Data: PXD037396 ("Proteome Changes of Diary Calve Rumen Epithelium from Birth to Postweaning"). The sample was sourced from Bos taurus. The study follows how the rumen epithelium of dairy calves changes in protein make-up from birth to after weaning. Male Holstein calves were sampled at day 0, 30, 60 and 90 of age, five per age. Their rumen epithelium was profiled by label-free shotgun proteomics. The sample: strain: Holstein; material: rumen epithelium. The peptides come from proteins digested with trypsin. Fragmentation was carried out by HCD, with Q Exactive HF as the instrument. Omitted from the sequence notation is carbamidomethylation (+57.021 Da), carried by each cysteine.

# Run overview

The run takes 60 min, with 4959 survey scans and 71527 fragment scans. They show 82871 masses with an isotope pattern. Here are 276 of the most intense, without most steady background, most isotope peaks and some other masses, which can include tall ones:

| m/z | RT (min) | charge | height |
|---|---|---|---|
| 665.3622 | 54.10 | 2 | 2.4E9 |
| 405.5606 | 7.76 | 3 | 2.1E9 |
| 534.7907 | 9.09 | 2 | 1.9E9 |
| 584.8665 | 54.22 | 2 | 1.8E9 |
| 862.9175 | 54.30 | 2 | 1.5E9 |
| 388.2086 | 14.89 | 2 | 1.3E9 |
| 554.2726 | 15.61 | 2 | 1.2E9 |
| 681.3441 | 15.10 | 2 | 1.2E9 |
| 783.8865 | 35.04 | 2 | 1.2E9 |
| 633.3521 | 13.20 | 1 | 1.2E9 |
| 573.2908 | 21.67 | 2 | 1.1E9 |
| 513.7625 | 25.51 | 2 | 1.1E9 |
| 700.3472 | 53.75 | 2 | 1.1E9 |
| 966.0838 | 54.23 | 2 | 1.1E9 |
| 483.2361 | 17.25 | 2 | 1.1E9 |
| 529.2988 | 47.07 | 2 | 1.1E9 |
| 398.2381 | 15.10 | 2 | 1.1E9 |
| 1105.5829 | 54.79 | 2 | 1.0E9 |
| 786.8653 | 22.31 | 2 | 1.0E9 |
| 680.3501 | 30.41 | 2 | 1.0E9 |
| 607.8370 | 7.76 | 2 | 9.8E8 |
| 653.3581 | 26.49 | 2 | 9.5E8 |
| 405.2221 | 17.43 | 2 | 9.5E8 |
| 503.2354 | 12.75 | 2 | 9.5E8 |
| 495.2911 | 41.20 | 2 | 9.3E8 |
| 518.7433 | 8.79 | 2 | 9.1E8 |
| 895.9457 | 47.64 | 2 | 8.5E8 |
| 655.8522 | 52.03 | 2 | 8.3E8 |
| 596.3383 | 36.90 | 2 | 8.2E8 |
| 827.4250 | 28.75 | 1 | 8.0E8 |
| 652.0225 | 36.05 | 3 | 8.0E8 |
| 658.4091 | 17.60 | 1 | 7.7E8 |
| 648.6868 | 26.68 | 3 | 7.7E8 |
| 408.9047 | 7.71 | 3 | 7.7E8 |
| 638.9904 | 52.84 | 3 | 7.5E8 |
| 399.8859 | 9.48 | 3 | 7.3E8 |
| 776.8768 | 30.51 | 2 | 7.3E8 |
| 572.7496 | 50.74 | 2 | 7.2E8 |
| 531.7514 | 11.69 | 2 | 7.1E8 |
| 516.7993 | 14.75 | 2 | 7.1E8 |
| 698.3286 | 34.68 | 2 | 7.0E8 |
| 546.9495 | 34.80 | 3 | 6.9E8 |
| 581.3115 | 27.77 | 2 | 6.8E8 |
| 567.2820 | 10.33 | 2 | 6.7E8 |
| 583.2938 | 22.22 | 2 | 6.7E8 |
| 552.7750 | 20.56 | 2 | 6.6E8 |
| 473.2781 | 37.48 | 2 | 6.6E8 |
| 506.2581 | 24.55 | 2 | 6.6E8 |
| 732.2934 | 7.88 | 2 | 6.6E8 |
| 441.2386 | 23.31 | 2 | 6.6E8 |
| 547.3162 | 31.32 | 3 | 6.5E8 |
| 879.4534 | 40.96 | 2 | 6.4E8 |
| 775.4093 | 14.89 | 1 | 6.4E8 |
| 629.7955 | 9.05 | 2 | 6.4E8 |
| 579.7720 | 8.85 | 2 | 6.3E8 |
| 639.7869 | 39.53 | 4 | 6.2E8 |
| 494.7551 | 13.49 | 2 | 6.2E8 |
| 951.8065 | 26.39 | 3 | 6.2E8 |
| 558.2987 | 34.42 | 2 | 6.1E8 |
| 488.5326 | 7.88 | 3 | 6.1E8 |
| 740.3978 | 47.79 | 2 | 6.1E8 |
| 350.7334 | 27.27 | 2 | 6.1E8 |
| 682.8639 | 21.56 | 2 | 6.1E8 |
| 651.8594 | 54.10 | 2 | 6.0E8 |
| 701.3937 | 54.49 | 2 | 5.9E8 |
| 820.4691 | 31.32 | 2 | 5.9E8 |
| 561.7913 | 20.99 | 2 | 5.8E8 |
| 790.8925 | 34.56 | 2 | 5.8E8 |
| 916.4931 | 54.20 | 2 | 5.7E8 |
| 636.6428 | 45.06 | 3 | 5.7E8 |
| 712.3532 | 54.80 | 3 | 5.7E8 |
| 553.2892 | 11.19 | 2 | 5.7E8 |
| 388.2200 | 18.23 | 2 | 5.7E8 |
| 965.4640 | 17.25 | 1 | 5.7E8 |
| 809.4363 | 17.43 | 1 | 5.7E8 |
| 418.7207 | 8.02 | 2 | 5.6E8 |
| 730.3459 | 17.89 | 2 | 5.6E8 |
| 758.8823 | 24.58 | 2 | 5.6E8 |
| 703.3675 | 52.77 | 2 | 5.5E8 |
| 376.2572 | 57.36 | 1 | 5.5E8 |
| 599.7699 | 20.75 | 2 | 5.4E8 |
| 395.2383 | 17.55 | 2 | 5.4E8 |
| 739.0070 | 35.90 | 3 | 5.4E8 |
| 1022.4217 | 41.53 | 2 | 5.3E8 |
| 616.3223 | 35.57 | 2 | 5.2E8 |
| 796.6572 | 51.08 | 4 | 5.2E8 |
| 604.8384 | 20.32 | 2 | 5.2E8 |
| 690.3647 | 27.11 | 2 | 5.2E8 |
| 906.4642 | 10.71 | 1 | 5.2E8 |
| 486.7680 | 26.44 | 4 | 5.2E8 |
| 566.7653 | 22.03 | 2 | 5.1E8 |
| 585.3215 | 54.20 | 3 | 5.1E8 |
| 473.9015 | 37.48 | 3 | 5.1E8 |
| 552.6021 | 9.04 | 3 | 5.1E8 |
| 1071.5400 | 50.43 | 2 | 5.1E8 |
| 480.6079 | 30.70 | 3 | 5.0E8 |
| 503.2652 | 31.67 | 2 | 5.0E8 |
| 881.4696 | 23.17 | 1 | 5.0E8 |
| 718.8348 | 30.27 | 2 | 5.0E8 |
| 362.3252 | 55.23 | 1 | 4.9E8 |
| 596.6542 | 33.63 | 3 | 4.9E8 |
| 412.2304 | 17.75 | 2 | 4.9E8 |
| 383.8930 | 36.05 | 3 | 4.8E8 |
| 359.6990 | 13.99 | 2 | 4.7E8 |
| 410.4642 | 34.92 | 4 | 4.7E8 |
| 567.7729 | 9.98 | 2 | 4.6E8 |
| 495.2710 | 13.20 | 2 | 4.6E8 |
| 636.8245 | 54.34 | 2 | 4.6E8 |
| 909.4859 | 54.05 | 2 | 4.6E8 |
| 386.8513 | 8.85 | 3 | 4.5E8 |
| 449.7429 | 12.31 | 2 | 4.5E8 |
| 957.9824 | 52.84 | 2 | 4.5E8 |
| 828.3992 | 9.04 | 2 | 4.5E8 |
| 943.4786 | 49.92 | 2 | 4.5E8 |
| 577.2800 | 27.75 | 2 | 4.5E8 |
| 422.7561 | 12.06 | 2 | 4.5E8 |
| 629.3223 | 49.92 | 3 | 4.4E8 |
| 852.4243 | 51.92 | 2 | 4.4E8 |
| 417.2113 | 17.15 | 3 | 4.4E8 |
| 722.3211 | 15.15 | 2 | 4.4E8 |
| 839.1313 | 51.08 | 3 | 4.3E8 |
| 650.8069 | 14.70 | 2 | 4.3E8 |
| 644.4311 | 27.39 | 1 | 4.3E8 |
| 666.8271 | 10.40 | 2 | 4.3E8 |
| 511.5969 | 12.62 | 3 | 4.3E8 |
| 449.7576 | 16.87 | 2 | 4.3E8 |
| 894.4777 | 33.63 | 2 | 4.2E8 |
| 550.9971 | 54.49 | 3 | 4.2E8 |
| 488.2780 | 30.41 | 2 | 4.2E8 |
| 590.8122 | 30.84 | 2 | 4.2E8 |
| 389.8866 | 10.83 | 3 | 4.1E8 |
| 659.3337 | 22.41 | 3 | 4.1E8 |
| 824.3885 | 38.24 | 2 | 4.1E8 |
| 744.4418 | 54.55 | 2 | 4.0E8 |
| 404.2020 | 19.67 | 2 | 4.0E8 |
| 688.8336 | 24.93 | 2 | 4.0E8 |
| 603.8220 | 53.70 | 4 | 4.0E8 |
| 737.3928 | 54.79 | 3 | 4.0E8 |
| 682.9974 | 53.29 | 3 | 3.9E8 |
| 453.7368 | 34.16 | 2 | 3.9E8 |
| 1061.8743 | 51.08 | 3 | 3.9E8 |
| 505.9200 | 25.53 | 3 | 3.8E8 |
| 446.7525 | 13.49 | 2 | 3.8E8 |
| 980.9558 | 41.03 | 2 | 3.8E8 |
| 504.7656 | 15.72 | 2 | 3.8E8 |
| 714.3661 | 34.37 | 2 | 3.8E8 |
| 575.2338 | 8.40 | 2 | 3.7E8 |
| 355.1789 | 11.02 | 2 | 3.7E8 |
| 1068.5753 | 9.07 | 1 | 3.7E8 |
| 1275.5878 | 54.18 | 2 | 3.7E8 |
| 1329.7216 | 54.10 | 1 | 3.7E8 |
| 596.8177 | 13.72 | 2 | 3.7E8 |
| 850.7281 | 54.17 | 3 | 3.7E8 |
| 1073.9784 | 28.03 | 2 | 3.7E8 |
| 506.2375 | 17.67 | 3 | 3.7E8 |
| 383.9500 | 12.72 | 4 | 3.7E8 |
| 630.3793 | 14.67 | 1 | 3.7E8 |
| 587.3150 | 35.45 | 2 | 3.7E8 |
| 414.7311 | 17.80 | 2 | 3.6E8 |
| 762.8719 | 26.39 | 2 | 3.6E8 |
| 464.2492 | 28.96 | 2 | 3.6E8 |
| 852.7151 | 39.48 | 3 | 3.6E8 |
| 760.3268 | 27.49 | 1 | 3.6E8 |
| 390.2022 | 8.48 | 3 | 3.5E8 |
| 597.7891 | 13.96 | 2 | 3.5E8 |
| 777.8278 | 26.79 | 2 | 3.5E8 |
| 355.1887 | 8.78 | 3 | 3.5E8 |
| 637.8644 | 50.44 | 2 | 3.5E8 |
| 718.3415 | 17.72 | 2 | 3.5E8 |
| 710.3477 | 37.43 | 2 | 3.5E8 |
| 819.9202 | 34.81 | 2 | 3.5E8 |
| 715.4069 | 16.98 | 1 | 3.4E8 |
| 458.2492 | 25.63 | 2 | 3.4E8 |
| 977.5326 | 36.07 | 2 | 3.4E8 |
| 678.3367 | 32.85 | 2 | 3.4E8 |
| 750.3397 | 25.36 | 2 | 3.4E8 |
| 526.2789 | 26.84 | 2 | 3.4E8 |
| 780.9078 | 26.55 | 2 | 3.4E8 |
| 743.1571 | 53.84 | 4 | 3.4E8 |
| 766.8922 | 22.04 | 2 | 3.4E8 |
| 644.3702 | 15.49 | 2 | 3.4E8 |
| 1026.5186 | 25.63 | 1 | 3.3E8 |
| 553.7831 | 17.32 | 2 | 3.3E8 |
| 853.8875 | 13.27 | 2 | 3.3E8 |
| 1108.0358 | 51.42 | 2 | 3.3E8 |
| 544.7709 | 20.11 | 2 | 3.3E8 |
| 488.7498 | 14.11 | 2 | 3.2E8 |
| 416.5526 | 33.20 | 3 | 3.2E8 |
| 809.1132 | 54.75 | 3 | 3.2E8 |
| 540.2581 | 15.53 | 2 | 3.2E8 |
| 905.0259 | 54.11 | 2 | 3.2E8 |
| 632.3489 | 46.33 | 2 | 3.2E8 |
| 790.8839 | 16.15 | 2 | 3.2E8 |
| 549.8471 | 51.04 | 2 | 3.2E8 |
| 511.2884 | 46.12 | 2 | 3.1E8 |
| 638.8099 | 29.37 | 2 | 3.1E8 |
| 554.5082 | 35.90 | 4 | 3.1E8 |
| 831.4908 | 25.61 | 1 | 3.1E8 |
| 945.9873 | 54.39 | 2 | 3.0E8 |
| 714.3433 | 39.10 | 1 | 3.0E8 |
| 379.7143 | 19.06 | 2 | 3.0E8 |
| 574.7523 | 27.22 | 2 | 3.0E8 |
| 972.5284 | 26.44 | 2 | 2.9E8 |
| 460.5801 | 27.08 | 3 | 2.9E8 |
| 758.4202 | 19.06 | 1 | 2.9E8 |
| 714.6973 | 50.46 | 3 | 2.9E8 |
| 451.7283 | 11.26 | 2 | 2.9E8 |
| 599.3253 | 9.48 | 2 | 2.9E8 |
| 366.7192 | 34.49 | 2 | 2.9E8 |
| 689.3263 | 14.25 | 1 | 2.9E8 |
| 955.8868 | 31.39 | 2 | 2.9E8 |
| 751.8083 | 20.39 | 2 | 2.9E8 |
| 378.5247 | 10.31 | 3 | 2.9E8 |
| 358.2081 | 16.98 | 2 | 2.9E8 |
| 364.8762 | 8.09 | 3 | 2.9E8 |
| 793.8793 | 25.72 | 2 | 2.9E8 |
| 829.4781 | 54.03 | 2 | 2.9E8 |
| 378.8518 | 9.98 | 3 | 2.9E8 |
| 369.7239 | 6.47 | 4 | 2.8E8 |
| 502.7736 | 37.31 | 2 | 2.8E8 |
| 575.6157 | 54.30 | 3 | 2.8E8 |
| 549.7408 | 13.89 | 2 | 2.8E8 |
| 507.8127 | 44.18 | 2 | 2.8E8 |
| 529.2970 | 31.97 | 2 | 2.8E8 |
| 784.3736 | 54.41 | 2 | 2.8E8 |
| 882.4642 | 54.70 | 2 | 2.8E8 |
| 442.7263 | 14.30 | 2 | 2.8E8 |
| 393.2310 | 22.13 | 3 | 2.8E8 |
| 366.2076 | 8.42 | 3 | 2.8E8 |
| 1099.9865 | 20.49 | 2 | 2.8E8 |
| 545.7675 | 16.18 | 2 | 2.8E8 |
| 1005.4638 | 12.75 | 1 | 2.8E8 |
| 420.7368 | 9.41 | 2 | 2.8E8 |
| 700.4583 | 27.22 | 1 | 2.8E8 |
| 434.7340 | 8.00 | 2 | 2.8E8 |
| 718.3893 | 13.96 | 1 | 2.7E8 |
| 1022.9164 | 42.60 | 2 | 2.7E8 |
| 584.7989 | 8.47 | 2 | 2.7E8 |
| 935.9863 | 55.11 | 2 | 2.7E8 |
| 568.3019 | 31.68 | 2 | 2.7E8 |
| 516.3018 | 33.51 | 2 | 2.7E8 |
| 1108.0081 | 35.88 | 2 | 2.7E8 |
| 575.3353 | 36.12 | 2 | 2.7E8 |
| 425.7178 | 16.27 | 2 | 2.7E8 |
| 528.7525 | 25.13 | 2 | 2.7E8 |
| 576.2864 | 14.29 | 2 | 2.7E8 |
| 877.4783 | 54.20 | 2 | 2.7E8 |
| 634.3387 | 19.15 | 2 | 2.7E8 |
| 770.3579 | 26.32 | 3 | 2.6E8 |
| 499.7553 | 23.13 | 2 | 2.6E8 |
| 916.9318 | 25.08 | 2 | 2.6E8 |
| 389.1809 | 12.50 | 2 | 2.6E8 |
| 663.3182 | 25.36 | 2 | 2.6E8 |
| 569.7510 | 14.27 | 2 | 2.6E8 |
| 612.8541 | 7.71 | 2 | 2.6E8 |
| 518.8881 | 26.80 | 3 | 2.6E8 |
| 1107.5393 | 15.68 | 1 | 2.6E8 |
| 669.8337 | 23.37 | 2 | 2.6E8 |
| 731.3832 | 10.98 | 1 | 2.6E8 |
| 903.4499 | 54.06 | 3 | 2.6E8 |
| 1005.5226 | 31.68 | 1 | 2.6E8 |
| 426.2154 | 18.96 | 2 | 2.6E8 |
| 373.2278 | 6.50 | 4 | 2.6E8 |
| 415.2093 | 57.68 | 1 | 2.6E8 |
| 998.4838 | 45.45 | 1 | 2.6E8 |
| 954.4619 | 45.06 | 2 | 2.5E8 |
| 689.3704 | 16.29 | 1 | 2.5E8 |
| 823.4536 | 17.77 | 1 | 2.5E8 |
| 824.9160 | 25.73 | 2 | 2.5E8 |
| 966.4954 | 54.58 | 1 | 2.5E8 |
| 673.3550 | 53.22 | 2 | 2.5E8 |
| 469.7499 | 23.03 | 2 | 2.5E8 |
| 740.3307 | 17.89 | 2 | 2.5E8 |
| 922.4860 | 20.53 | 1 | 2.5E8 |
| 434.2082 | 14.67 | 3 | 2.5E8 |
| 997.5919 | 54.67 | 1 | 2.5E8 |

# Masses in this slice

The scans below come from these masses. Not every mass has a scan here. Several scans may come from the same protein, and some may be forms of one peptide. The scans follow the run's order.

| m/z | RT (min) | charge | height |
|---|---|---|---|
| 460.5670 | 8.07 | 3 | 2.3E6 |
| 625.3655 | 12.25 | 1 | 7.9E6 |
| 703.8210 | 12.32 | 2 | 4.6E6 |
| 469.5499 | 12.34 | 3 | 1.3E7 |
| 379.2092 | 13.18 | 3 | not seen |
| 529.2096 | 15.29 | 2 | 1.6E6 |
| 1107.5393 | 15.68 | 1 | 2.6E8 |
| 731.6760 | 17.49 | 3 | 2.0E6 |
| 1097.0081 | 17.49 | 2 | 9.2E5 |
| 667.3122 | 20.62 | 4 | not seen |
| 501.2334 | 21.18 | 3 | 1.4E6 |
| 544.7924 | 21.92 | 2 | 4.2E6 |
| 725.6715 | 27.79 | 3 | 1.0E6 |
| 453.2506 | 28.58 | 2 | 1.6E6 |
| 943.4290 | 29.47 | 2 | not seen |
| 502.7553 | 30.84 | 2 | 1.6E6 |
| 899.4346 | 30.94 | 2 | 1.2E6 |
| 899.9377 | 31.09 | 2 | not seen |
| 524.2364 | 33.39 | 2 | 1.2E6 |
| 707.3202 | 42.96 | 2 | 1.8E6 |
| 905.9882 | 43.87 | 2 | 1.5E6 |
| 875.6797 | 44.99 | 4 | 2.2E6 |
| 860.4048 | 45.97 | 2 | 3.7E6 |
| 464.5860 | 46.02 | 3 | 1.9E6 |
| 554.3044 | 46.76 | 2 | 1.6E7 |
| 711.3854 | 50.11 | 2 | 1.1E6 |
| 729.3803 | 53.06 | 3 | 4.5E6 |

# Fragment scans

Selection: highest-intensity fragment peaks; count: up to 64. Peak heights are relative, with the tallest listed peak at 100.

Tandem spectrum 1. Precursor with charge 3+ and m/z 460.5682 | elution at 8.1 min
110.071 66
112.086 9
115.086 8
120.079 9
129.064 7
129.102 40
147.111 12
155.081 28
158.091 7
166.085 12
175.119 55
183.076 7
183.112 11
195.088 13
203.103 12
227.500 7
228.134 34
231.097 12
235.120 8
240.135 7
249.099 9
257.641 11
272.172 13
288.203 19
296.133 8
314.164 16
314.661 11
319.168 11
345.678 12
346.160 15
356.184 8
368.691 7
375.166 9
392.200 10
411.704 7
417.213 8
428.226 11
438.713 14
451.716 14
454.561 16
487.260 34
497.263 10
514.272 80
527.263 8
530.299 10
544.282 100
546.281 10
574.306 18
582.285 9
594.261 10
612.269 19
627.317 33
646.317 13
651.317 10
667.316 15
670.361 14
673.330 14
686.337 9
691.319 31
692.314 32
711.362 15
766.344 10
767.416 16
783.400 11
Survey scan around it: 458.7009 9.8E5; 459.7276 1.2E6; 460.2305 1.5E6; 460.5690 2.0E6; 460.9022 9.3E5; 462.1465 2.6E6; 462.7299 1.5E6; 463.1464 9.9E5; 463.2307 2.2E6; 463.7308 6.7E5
What each peak is:
- 175.119: y(1) +R
- 417.213: y(3) +NQ
- 514.272: y(4) +P
- 257.641: y(4)++
- 670.361: y(6) +GV
- 767.416: y(7) +P
- 195.088: b(2) +GH
- 296.133: b(3) +T
- 612.269: b(6) +STQ
- 766.344: b(8) +PG
- 158.091: y(1)-NH3
- 594.261: b(6)-H2O
- 691.319: b(7)-H2O
- 346.160: b(7)-H2O++
- 375.166: b(8)-NH3++
- 454.561: parent-NH3+++
- 110.071: imm(H)
- 112.086: imm(R-NH3)
Peptide call: GHTSTQPGVPNQR as its M+1 isotope
Confidence in the match: 90%

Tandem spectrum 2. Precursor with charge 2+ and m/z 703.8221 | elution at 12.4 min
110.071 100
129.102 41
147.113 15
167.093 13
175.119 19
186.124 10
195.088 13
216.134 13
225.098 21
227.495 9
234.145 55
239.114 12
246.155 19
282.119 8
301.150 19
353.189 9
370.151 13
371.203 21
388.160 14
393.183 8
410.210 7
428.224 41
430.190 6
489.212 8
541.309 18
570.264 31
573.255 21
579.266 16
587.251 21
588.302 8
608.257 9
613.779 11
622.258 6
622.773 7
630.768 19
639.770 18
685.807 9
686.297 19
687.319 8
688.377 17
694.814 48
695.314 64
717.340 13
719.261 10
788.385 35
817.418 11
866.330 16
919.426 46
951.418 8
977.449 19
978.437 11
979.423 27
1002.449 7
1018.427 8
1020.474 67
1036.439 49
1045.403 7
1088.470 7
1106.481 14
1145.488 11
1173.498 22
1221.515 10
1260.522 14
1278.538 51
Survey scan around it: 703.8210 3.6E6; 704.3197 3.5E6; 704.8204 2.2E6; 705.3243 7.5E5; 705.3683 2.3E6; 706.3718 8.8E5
What each peak is:
- 147.113: y(1) +K
- 234.145: y(2) +S
- 371.203: y(3) +H
- 428.224: y(4) +G
- 541.309: y(5) +L
- 688.377: y(6) +F
- 817.418: y(7) +E
- 977.449: y(8) +C
- 1106.481: y(9) +E
- 1221.515: y(10) +D
- 1278.538: y(11) +G
- 639.770: y(11)++
- 186.124: b(2) +KG
- 301.150: b(3) +D
- 430.190: b(4) +E
- 719.261: b(6) +CE
- 866.330: b(7) +F
- 979.423: b(8) +L
- 1036.439: b(9) +G
- 1173.498: b(10) +H
- 587.251: b(10)++
- 1260.522: b(11) +S
- 630.768: b(11)++
- 129.102: y(1)-H2O
- 216.134: y(2)-H2O
- 353.189: y(3)-H2O
- 410.210: y(4)-H2O
- 1088.470: y(9)-H2O
- 1018.427: b(9)-H2O
- 622.258: b(11)-NH3++
- 951.418: a(8)
- 694.814: parent-H2O++
- 695.314: parent-NH3++
- 167.093: internal GH-CO
- 195.088: internal GH
- 225.098: internal HS
- 282.119: internal GHS
- 110.071: imm(H)
Peptide call: KGDECEFLGHSK
Confidence in the match: 99%

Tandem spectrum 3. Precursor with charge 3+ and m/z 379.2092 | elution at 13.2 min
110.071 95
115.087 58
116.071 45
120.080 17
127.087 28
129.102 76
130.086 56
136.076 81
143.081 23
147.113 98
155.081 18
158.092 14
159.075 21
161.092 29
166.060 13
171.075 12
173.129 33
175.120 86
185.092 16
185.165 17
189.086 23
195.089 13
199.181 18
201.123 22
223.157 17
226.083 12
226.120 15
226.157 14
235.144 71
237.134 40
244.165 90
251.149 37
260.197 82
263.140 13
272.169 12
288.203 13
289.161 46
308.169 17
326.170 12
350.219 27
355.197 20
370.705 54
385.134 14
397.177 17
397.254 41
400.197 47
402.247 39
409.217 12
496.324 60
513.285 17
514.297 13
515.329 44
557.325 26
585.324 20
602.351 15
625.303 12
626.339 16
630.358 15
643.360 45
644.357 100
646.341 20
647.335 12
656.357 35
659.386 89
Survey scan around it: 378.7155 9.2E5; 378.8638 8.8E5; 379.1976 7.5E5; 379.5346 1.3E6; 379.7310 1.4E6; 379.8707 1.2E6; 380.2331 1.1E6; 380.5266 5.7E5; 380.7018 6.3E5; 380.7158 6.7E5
What each peak is:
- 175.120: y(1) +R
- 289.161: y(2) +N
- 659.386: b(6)
- 158.092: y(1)-NH3
- 199.181: a(2)
- 120.080: imm(F)
Peptide call: ILFIGDSTNR
Confidence in the match: 55%
Other contenders: YAADLLSNIR (prob. 15%)

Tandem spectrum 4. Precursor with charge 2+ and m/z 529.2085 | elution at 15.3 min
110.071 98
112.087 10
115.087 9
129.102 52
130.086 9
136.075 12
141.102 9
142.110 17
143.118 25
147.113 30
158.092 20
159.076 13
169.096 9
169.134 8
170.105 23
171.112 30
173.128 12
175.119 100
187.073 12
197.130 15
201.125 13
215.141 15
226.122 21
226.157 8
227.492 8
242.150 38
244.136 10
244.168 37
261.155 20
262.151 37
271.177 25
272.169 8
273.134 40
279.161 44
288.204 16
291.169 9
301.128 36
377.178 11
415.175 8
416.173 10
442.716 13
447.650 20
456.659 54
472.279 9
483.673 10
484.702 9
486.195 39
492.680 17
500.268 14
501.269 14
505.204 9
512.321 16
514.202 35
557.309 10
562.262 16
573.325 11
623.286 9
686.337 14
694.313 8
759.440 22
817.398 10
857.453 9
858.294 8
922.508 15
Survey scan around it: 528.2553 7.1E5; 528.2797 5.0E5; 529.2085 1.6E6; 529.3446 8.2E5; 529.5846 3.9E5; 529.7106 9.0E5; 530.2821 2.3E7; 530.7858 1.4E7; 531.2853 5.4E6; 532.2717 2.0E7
What each peak is: nothing assigned
Peptide call: not identified

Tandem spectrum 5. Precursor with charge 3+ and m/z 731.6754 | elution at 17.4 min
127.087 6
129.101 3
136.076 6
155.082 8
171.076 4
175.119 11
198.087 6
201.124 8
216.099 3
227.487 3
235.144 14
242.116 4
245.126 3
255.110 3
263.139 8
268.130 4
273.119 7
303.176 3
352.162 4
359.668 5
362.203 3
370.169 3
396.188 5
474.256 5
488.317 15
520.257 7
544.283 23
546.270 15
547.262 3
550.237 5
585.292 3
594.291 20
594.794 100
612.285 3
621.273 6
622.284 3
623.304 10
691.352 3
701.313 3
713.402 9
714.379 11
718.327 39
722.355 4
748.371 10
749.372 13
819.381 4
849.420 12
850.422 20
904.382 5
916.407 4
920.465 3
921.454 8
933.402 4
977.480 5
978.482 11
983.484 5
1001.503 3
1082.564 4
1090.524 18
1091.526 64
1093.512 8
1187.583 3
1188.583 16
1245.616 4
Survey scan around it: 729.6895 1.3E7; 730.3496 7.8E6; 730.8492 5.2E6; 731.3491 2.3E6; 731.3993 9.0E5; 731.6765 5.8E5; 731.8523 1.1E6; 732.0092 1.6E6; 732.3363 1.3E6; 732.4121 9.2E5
What each peak is:
- 175.119: y(1) +R
- 303.176: y(2) +Q
- 550.237: y(4) +SC
- 621.273: y(5) +A
- 718.327: y(6) +P
- 359.668: y(6)++
- 819.381: y(7) +T
- 933.402: y(8) +N
- 916.407: y(17)++
- 263.139: b(2) +YV
- 362.203: b(3) +V
- 1001.503: b(10)
- 701.313: y(6)-NH3
- 245.126: b(2)-H2O
- 983.484: b(10)-H2O
- 1082.564: b(11)-H2O
- 235.144: a(2)
- 136.076: imm(Y)
Peptide call: YVVVSHTAGSVCNTPASCQR
Confidence in the match: 99%

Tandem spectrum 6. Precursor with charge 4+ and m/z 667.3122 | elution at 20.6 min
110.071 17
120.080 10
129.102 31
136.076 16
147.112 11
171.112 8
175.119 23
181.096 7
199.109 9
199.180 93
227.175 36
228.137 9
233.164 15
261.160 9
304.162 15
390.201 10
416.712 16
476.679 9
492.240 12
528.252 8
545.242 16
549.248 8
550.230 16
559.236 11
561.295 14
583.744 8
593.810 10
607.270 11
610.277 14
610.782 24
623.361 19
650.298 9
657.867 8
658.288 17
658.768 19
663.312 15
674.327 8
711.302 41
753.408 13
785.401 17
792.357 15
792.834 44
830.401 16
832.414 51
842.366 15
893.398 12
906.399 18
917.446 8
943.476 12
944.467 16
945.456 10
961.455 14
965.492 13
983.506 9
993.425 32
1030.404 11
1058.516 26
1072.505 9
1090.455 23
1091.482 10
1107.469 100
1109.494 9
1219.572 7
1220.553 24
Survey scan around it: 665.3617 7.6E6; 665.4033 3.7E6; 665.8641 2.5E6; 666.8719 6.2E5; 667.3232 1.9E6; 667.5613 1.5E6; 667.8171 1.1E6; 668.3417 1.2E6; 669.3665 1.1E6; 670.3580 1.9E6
What each peak is:
- 175.119: y(1) +R
- 492.240: y(4) +EST
- 607.270: y(5) +D
- 832.414: y(7) +PK
- 416.712: y(7)++
- 961.455: y(8) +E
- 610.277: y(10)++ +EE
- 711.302: y(12)++ +SD
- 792.834: y(13)++ +Y
- 842.366: y(14)++ +V
- 227.175: b(2) +LL
- 785.401: b(7)
- 983.506: b(9) +PT
- 1090.455: y(19)-NH3++
- 965.492: b(9)-H2O
- 199.180: a(2)
- 171.112: internal PT-CO
- 181.096: internal PT-H2O
- 199.109: internal PT
- 136.076: imm(Y)
Peptide call: LLKDGEEPTVYSDEEEPKDESTR
Confidence in the match: 99%

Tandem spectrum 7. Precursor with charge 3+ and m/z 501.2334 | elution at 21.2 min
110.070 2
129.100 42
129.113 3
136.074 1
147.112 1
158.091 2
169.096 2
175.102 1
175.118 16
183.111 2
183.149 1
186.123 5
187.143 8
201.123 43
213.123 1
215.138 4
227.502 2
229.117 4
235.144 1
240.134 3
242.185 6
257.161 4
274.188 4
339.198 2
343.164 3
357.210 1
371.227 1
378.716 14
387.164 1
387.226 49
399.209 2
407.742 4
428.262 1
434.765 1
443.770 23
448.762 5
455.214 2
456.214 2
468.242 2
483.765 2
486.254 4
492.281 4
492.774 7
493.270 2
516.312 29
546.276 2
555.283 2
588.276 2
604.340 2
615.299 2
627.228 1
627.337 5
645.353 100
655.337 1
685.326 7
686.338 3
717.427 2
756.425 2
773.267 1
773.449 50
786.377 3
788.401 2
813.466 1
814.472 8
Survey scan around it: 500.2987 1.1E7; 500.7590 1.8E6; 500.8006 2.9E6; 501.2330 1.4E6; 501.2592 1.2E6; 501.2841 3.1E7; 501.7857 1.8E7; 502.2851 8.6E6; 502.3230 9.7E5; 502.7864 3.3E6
What each peak is: nothing assigned
Peptide call: unknown

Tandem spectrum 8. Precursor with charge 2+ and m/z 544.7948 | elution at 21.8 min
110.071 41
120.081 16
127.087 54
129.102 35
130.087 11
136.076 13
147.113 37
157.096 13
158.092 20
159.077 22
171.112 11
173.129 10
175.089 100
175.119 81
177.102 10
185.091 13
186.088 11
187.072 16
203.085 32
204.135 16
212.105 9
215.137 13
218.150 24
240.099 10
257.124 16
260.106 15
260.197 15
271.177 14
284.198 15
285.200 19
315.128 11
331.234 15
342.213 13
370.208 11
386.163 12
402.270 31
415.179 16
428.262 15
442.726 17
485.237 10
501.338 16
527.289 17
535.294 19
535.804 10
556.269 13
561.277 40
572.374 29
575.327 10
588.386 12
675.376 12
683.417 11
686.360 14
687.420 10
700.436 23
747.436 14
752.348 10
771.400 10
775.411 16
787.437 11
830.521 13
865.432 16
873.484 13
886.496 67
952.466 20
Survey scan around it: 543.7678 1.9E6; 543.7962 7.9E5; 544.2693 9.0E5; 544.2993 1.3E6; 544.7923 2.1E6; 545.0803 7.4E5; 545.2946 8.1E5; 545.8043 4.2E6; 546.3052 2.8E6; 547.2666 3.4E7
What each peak is:
- 147.113: y(1) +K
- 218.150: y(2) +A
- 331.234: y(3) +L
- 402.270: y(4) +A
- 501.338: y(5) +V
- 572.374: y(6) +A
- 700.436: y(7) +Q
- 886.496: y(9) +GE
- 203.085: b(2) +AM
- 260.106: b(3) +G
- 129.102: y(1)-H2O
- 130.087: y(1)-NH3
- 175.089: a(2)
- 284.198: internal VAL
- 315.128: internal GEQ
- 370.208: internal QAVA
- 386.163: internal GEQA
Peptide call: AMGEQAVALAK
Confidence in the match: 99%

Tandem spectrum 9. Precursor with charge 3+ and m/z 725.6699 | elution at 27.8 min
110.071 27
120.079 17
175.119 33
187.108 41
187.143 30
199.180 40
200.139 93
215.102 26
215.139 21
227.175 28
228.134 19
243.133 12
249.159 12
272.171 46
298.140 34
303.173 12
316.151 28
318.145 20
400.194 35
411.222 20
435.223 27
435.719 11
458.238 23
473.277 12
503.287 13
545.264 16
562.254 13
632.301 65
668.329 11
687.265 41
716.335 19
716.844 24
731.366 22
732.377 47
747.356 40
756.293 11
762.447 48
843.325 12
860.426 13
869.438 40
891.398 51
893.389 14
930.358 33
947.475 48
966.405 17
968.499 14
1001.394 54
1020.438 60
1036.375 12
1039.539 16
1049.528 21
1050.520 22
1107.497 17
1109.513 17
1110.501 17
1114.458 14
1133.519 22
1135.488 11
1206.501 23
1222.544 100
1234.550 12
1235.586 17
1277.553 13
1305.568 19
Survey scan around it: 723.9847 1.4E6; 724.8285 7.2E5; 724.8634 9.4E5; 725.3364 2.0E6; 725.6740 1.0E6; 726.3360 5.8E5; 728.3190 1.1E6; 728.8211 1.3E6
What each peak is:
- 175.119: y(1) +R
- 473.277: y(5)
- 732.377: y(7) +CV
- 869.438: y(8) +H
- 435.223: y(8)++
- 968.499: y(9) +V
- 1039.539: y(10) +A
- 562.254: b(4)
- 716.335: b(6) +PG
- 1206.501: b(10)
- 1305.568: b(11) +V
- 110.071: imm(H)
- 120.079: imm(F)
Peptide call: FREEPGCCVAVHCVAGLGR as its M+1 isotope
Confidence in the match: 90%

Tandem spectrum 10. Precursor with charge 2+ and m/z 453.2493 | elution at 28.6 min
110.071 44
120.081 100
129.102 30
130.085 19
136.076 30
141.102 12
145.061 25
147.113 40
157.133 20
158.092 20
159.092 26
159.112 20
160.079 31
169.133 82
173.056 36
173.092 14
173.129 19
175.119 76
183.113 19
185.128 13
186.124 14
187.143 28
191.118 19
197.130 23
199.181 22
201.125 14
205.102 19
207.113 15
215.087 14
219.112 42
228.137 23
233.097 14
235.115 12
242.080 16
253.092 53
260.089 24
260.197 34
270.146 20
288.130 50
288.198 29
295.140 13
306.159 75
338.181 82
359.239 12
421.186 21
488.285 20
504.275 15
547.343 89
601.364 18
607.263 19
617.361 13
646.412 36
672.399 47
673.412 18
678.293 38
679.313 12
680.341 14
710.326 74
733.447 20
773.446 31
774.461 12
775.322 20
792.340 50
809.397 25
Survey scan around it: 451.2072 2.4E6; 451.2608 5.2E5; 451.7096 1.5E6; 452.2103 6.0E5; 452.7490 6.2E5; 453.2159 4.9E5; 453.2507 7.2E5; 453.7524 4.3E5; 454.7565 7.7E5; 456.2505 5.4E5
What each peak is:
- 147.113: y(1) +K
- 260.197: y(2) +L
- 547.343: y(5) +SSL
- 646.412: y(6) +V
- 733.447: y(7) +S
- 173.056: b(2) +DG
- 260.089: b(3) +S
- 129.102: y(1)-H2O
- 130.085: y(1)-NH3
- 773.446: y(8)-NH3
- 242.080: b(3)-H2O
- 145.061: a(2)
Peptide call: DGSVSSLLK
Confidence in the match: 99%

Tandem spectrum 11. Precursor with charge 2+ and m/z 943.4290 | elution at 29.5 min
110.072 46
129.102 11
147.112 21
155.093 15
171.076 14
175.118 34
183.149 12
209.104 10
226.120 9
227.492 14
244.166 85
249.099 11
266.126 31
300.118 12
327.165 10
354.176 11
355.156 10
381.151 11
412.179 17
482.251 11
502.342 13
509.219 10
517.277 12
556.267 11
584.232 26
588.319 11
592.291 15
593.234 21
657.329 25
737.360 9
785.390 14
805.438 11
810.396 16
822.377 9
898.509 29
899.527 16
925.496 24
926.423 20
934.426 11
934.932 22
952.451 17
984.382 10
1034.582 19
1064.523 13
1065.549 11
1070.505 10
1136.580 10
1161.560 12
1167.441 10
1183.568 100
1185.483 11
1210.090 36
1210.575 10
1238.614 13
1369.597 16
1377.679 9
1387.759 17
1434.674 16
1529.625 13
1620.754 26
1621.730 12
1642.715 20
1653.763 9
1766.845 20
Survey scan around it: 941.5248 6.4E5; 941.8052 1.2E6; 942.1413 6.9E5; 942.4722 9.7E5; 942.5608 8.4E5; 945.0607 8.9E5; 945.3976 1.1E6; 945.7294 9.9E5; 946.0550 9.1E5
What each peak is:
- 147.112: y(1) +K
- 244.166: y(2) +P
- 517.277: y(4) +CL
- 588.319: y(5) +A
- 1434.674: y(13)
- 1620.754: y(15) +DA
- 266.126: b(2) +HQ
- 381.151: b(3) +D
- 509.219: b(5) +AG
- 984.382: b(9)
- 593.234: b(11)++ +NS
- 1369.597: b(13) +LA
- 1529.625: b(14) +C
- 1642.715: b(15) +L
- 129.102: y(1)-H2O
- 249.099: b(2)-NH3
- 1167.441: b(11)-H2O
- 584.232: b(11)-H2O++
- 934.426: parent-H2O++
- 934.932: parent-NH3++
- 110.072: imm(H)
Peptide call: HQDAGSCEVNSLACLPK
Confidence in the match: 99%

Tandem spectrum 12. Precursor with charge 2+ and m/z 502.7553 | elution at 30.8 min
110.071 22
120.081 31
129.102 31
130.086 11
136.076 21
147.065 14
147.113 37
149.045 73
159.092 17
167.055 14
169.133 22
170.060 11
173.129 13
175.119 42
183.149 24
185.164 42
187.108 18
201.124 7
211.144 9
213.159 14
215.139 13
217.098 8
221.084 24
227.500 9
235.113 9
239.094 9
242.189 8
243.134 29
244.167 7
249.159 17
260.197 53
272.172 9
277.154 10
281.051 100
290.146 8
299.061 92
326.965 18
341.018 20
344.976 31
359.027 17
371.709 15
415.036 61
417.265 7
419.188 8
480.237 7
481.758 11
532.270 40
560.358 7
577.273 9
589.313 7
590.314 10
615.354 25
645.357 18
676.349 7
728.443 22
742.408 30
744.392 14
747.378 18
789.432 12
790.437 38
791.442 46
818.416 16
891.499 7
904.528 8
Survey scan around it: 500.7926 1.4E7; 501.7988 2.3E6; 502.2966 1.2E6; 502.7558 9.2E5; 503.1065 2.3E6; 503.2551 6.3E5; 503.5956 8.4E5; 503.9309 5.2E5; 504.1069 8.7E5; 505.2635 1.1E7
What each peak is:
- 175.119: y(1) +R
- 577.273: y(4) +LEC
- 676.349: y(5) +V
- 747.378: y(6) +A
- 818.416: y(7) +A
- 159.092: imm(W)
Peptide call: WAAVLECR
Confidence in the match: 90%

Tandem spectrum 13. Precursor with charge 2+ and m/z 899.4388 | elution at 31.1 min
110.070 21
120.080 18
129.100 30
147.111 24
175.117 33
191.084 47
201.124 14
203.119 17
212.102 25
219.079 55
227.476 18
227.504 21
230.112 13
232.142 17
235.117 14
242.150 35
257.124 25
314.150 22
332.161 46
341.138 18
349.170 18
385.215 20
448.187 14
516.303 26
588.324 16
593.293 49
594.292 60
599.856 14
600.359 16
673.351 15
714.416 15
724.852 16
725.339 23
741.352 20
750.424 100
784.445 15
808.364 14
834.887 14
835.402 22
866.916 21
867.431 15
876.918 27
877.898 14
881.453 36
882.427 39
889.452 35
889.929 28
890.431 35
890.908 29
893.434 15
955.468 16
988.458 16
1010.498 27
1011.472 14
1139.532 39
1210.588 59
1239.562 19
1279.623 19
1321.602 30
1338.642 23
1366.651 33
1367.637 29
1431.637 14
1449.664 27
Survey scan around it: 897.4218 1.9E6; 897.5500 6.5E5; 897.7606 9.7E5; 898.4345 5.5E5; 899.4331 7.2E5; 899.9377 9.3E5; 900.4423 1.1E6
What each peak is:
- 147.111: y(1) +K
- 516.303: y(4) +IQQ
- 750.424: y(6) +PH
- 881.453: y(7) +M
- 1010.498: y(8) +E
- 1139.532: y(9) +E
- 1210.588: y(10) +A
- 1338.642: y(11) +Q
- 219.079: b(2) +SM
- 332.161: b(3) +I
- 129.100: y(1)-H2O
- 385.215: y(3)-H2O
- 1321.602: y(11)-NH3
- 1449.664: y(12)-NH3
- 724.852: y(12)-H2O++
- 725.339: y(12)-NH3++
- 314.150: b(3)-H2O
- 191.084: a(2)
- 890.431: parent-H2O++
- 890.908: parent-NH3++
- 110.070: imm(H)
Peptide call: SMIQQAEEMPHIQQK
Confidence in the match: 99%

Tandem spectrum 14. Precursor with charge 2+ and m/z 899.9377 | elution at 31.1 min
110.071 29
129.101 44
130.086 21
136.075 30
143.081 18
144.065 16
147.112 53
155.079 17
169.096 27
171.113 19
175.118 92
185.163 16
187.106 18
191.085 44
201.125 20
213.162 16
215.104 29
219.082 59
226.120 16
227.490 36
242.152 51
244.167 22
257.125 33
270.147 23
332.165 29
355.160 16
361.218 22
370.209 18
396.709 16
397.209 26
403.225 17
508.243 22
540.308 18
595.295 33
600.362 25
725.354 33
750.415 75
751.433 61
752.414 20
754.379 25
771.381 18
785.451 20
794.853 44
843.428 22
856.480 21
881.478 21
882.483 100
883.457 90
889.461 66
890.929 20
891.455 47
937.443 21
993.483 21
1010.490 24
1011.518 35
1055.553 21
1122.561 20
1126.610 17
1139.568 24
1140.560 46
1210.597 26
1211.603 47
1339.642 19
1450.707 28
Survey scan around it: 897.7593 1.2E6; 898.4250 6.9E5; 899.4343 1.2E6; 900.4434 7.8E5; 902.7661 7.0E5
What each peak is:
- 147.112: y(1) +K
- 403.225: y(3) +QQ
- 750.415: y(6) +PHI
- 881.478: y(7) +M
- 1010.490: y(8) +E
- 1139.568: y(9) +E
- 1210.597: y(10) +A
- 219.082: b(2) +SM
- 332.165: b(3) +I
- 129.101: y(1)-H2O
- 130.086: y(1)-NH3
- 993.483: y(8)-NH3
- 725.354: y(12)-NH3++
- 191.085: a(2)
- 890.929: parent-NH3++
- 370.209: internal IQQ
- 110.071: imm(H)
- 882.483: y(7) M+1
- 1211.603: y(10) M+1
Peptide call: SMIQQAEEMPHIQQK as its M+1 isotope
Confidence in the match: 90%
Other contenders: SMIQQ(+0.98)AEEMPHIQQK (prob. 5%)

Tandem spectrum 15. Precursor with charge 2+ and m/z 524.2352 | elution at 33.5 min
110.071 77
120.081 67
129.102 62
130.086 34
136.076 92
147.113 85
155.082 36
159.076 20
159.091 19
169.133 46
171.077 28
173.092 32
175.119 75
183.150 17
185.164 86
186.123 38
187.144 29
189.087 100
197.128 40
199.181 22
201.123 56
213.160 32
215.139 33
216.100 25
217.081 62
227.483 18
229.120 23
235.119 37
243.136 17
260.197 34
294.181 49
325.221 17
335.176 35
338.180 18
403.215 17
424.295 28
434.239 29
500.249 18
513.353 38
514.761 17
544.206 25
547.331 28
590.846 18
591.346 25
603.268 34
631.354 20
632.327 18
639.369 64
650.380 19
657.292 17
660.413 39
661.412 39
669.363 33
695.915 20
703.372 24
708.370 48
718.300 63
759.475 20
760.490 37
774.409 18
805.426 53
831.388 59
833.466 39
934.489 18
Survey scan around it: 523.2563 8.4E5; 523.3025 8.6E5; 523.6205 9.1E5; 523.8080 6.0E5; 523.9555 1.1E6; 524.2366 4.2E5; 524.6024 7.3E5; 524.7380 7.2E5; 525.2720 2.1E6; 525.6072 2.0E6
What each peak is: nothing assigned
Peptide call: no confident match

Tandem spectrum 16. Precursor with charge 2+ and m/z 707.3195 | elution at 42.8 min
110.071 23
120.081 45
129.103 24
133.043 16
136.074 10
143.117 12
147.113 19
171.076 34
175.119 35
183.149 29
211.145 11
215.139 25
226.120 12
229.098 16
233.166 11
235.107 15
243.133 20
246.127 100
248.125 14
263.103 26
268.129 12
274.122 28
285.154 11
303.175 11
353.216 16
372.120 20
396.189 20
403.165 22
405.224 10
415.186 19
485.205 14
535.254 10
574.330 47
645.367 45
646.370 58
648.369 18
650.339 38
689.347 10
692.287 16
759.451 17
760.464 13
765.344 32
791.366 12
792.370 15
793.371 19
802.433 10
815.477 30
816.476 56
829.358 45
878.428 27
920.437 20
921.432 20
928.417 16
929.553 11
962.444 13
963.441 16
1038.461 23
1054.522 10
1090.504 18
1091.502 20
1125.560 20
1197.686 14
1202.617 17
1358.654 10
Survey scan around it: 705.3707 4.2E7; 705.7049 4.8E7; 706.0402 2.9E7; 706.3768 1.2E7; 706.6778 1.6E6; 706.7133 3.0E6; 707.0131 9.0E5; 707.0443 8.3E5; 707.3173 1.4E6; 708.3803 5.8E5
What each peak is:
- 147.113: y(1) +K
- 535.254: y(4) +EQM
- 765.344: y(6) +TE
- 878.428: y(7) +L
- 1038.461: y(8) +C
- 263.103: b(2) +FD
- 129.103: y(1)-H2O
- 235.107: a(2)
- 120.081: imm(F)
- 133.043: imm(C(cam))
Peptide call: FDLCLTEEQMK
Confidence in the match: 90%

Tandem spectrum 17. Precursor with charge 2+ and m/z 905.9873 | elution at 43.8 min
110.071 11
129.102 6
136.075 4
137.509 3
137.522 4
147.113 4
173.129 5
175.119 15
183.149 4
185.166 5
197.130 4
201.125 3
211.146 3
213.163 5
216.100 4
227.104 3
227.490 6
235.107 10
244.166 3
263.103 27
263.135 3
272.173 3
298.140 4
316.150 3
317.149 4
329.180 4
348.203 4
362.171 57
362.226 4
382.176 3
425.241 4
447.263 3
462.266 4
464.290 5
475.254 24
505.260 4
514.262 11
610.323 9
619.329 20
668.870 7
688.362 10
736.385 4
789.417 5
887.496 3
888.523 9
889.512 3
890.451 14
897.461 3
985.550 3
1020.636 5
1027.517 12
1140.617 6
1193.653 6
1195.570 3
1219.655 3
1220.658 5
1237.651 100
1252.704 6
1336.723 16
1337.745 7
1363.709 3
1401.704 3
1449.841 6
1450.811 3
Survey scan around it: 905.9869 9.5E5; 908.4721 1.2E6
What each peak is:
- 175.119: y(1) +R
- 462.266: y(4) +TSV
- 688.362: y(6) +PE
- 789.417: y(7) +T
- 890.451: y(8) +T
- 1027.517: y(9) +H
- 514.262: y(9)++
- 1237.651: y(11) +PL
- 619.329: y(11)++
- 1336.723: y(12) +V
- 668.870: y(12)++
- 263.103: b(2) +DF
- 362.171: b(3) +V
- 475.254: b(4) +I
- 1220.658: b(11)
- 505.260: y(9)-H2O++
- 610.323: y(11)-H2O++
- 235.107: a(2)
- 447.263: a(4)
- 183.149: internal PL-CO
- 197.130: internal VP
- 211.146: internal PL
- 227.104: internal PE
- 348.203: internal PLH
- 110.071: imm(H)
Peptide call: DFVIVPLHTTPETSVR
Confidence in the match: 99%

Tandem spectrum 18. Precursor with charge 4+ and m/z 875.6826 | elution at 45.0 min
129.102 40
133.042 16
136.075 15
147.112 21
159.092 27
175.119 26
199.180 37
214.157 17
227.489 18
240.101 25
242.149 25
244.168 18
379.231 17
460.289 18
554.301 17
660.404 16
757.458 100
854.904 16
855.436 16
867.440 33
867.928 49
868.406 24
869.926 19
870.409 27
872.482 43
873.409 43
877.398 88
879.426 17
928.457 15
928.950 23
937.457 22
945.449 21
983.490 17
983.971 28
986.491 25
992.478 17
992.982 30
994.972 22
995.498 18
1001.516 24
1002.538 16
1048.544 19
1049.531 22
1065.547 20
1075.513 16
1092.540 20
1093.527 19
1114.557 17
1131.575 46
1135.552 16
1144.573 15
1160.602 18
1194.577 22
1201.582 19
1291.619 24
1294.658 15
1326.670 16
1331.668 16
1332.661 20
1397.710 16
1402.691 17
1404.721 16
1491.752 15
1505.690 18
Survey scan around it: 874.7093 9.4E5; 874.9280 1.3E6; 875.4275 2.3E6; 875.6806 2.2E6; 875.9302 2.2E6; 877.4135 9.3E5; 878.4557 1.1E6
What each peak is:
- 175.119: y(1) +R
- 460.289: y(4) +TAL
- 660.404: y(6) +SL
- 757.458: y(7) +P
- 379.231: y(7)++
- 872.482: y(8) +D
- 1001.516: y(9) +E
- 1331.668: y(13)
- 1402.691: y(14) +A
- 928.457: b(17)++
- 992.478: b(18)++ +Q
- 240.101: b(2)-H2O
- 870.409: b(16)-NH3++
- 983.971: b(18)-NH3++
- 1075.513: b(20)-H2O++
- 242.149: internal IAG
- 928.950: b(17)++ M+1
- 992.982: b(18)++ M+1
- 1332.661: y(13) M+1
Peptide call: EQEESLGSPIHHSPLDVQIAGDGTEDPSLTALR as its M+1 isotope
Confidence in the match: 90%

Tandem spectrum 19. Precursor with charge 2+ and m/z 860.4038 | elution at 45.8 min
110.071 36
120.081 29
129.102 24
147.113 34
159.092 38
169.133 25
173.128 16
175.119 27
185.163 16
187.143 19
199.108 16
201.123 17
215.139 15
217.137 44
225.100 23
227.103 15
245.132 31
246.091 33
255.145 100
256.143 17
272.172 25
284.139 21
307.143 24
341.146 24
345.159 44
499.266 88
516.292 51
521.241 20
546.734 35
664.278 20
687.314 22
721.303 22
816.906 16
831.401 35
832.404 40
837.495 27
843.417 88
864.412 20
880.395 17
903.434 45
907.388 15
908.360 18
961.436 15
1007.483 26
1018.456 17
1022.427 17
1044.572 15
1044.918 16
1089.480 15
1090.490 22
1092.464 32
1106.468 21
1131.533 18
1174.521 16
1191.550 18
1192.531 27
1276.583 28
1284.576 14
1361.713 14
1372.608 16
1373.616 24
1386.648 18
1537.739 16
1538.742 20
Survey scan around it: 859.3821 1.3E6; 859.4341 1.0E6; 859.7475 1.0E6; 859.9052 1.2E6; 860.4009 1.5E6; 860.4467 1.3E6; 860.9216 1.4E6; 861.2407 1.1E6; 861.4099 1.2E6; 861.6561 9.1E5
What each peak is:
- 147.113: y(1) +K
- 521.241: y(4) +MQD
- 831.401: y(7) +PNV
- 1089.480: y(9) +EE
- 1372.608: y(11) +PW
- 245.132: b(2) +LM
- 129.102: y(1)-H2O
- 217.137: a(2)
- 159.092: imm(W)
- 832.404: y(7) M+1
- 1090.490: y(9) M+1
- 1373.616: y(11) M+1
Peptide call: LMTPWEEPNVMQDK as its M+2 isotope
Confidence in the match: 75%

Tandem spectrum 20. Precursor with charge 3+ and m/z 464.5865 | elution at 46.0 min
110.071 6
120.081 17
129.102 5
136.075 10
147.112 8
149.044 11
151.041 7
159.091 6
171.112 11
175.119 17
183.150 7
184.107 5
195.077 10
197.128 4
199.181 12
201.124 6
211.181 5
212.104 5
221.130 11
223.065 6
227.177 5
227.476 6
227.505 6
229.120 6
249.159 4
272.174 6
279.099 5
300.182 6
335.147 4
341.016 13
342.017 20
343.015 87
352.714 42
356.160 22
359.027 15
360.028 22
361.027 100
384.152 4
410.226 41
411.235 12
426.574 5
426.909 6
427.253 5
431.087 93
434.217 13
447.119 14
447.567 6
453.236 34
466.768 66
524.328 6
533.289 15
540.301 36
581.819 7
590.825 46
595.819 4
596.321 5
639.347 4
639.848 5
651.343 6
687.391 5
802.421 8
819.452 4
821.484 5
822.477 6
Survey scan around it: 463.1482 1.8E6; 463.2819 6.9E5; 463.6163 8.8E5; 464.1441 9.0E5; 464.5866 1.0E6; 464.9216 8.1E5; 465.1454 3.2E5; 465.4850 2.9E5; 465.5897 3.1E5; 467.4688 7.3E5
What each peak is:
- 175.119: y(1) +R
- 272.174: y(2) +P
- 352.714: y(5)++ +YIR
- 819.452: y(6) +D
- 410.226: y(6)++
- 466.768: y(7)++ +L
- 540.301: y(8)++ +F
- 590.825: y(9)++ +T
- 639.347: y(10)++ +P
- 212.104: b(2) +NP
- 524.328: y(4)-NH3
- 687.391: y(5)-NH3
- 802.421: y(6)-NH3
- 581.819: y(9)-H2O++
- 195.077: b(2)-NH3
- 184.107: a(2)
- 120.081: imm(F)
- 136.075: imm(Y)
- 639.848: y(10)++ M+1
Peptide call: NPTFLDYIRPR
Confidence in the match: 99%

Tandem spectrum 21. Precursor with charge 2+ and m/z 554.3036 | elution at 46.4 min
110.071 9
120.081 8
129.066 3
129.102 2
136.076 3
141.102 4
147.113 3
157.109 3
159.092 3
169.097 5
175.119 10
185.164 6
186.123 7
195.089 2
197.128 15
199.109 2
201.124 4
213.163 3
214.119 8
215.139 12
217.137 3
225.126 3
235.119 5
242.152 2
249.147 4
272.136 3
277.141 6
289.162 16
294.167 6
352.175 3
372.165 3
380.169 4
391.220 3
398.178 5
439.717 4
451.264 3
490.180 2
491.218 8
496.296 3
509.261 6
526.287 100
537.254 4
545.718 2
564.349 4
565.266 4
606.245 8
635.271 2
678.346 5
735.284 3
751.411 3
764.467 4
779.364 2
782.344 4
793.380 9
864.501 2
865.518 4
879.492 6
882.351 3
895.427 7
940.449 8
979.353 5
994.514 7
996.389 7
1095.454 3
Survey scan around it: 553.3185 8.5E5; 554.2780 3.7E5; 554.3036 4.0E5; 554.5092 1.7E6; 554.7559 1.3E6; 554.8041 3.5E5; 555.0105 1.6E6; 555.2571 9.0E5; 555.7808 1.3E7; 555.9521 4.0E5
What each peak is:
- 175.119: y(1) +R
- 451.264: y(3) +YL
- 564.349: y(4) +L
- 764.467: y(6) +SL
- 879.492: y(7) +D
- 994.514: y(8) +D
- 157.109: y(1)-H2O
- 201.124: a(2)
- 136.076: imm(Y)
Peptide call: LDDSLLYLR
Confidence in the match: 90%

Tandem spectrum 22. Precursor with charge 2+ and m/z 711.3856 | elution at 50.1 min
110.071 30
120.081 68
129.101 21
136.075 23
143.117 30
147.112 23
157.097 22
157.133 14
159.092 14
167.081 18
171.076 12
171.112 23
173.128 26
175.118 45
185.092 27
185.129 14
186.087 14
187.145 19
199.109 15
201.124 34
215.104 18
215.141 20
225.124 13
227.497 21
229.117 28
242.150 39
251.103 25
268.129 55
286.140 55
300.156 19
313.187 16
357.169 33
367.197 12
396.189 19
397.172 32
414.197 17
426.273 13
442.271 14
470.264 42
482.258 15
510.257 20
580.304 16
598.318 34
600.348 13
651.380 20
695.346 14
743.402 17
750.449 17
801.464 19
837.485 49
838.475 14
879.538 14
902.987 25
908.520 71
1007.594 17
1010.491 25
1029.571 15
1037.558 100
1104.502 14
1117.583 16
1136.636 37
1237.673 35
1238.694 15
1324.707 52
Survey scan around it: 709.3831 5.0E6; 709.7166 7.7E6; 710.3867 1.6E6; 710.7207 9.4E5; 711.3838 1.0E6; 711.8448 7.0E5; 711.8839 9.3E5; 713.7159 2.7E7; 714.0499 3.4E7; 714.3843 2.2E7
What each peak is:
- 175.118: y(1) +R
- 651.380: y(5)
- 750.449: y(6) +V
- 837.485: y(7) +S
- 908.520: y(8) +A
- 1037.558: y(9) +E
- 1136.636: y(10) +V
- 1237.673: y(11) +T
- 1324.707: y(12) +S
- 185.092: b(2) +PS
- 286.140: b(3) +T
- 167.081: b(2)-H2O
- 268.129: b(3)-H2O
- 367.197: b(4)-H2O
- 157.097: a(2)
- 300.156: internal VEA
- 136.075: imm(Y)
Peptide call: PSTVEASVSYLLR
Confidence in the match: 99%

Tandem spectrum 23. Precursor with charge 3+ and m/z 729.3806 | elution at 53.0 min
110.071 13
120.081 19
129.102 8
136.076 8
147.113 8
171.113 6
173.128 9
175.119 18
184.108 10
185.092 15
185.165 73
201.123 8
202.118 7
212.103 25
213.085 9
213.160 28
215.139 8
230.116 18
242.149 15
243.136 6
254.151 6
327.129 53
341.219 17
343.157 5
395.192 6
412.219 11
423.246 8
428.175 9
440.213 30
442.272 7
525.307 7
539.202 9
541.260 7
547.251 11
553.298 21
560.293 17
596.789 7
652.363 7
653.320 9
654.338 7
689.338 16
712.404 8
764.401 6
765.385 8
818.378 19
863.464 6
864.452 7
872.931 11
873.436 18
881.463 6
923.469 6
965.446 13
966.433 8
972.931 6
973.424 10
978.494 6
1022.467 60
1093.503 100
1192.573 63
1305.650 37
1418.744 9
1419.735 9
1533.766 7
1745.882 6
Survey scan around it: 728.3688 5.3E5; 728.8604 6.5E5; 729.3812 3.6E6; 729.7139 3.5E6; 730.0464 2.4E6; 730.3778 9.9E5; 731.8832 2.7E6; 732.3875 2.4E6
What each peak is:
- 175.119: y(1) +R
- 560.293: y(4) +HTF
- 689.338: y(5) +E
- 818.378: y(6) +E
- 965.446: y(7) +F
- 1022.467: y(8) +G
- 1093.503: y(9) +A
- 547.251: y(9)++
- 1192.573: y(10) +V
- 596.789: y(10)++
- 1305.650: y(11) +L
- 1418.744: y(12) +L
- 1533.766: y(13) +D
- 872.931: y(15)++ +PN
- 923.469: y(16)++ +T
- 213.160: b(2) +VL
- 341.219: b(3) +Q
- 442.272: b(4) +T
- 881.463: b(8)
- 978.494: y(17)-H2O++
- 863.464: b(8)-H2O
- 864.452: b(8)-NH3
- 1745.882: b(16)-H2O
- 873.436: b(16)-H2O++
- 185.165: a(2)
- 171.113: internal VA
- 184.108: internal PN-CO
- 202.118: internal QT-CO
- 212.103: internal PN
- 230.116: internal QT
- 242.149: internal LQ
- 327.129: internal PND
- 428.175: internal TPND
- 440.213: internal PNDL
- 553.298: internal PNDLL
- 652.363: internal PNDLLV
- 110.071: imm(H)
- 120.081: imm(F)
Peptide call: VLQTPNDLLVAGFEEHTFR
Confidence in the match: 99%

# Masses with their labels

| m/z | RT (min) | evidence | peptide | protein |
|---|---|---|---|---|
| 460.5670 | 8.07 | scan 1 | GHTSTQPGVPNQR as its M+1 isotope | HSPG2 |
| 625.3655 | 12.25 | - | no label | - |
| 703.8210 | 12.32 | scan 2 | KGDECEFLGHSK | TUFM |
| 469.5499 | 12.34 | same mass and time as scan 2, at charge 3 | KGDECEFLGHSK | TUFM |
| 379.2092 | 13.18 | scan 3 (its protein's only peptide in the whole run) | ILFIGDSTNR (uncertain) | CPED1, if the peptide is right (rests on one peptide) |
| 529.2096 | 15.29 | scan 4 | no label | - |
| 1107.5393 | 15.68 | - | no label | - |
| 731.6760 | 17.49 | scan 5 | YVVVSHTAGSVCNTPASCQR | PGLYRP1 |
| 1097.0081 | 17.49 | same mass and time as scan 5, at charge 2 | YVVVSHTAGSVCNTPASCQR | PGLYRP1 |
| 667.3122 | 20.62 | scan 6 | LLKDGEEPTVYSDEEEPKDESTR | a variant or close relative of PGRMC1 |
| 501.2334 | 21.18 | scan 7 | no label | - |
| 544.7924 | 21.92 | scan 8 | AMGEQAVALAK | PCCA |
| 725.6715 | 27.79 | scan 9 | FREEPGCCVAVHCVAGLGR as its M+1 isotope | - |
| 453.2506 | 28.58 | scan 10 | DGSVSSLLK | OTUB2 |
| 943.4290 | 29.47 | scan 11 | HQDAGSCEVNSLACLPK | AOC3 |
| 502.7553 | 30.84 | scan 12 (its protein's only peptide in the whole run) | WAAVLECR | Uncharacterized protein (F1MEN1) (rests on one peptide) |
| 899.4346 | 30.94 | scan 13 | SMIQQAEEMPHIQQK | a variant or close relative of PALMD |
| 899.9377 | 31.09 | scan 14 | SMIQQAEEMPHIQQK as its M+1 isotope | a variant or close relative of PALMD |
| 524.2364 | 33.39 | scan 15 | no label | - |
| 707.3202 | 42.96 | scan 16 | FDLCLTEEQMK | MRPL19 |
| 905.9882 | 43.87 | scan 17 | DFVIVPLHTTPETSVR | DNASE1L3 |
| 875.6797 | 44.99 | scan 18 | EQEESLGSPIHHSPLDVQIAGDGTEDPSLTALR as its M+1 isotope | PALMD |
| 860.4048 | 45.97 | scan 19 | LMTPWEEPNVMQDK as its M+2 isotope (uncertain) | PALMD, if the peptide is right |
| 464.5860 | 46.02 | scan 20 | NPTFLDYIRPR | SOAT1 |
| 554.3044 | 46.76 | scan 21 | LDDSLLYLR | MRPL19 |
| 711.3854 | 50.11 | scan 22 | PSTVEASVSYLLR | SLC9A3 |
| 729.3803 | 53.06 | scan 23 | VLQTPNDLLVAGFEEHTFR | OTUB2 |

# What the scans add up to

- Scans 10 and 23: 2 peptides of ubiquitinyl hydrolase 1 (OTUB2, A0AAA9TLW8). These scans cover residues 155-173 and 189-197 of its 311 residues.
- Scans 13, 14 and 18: 2 peptides of Palmdelphin (PALMD, Q3MHH7) or of its close relatives. Scan 19 may belong here too.
- Scans 16 and 21: 2 peptides of Large ribosomal subunit protein bL19m (MRPL19, Q2HJI0). These scans cover residues 183-191 and 245-255 of its 292 residues.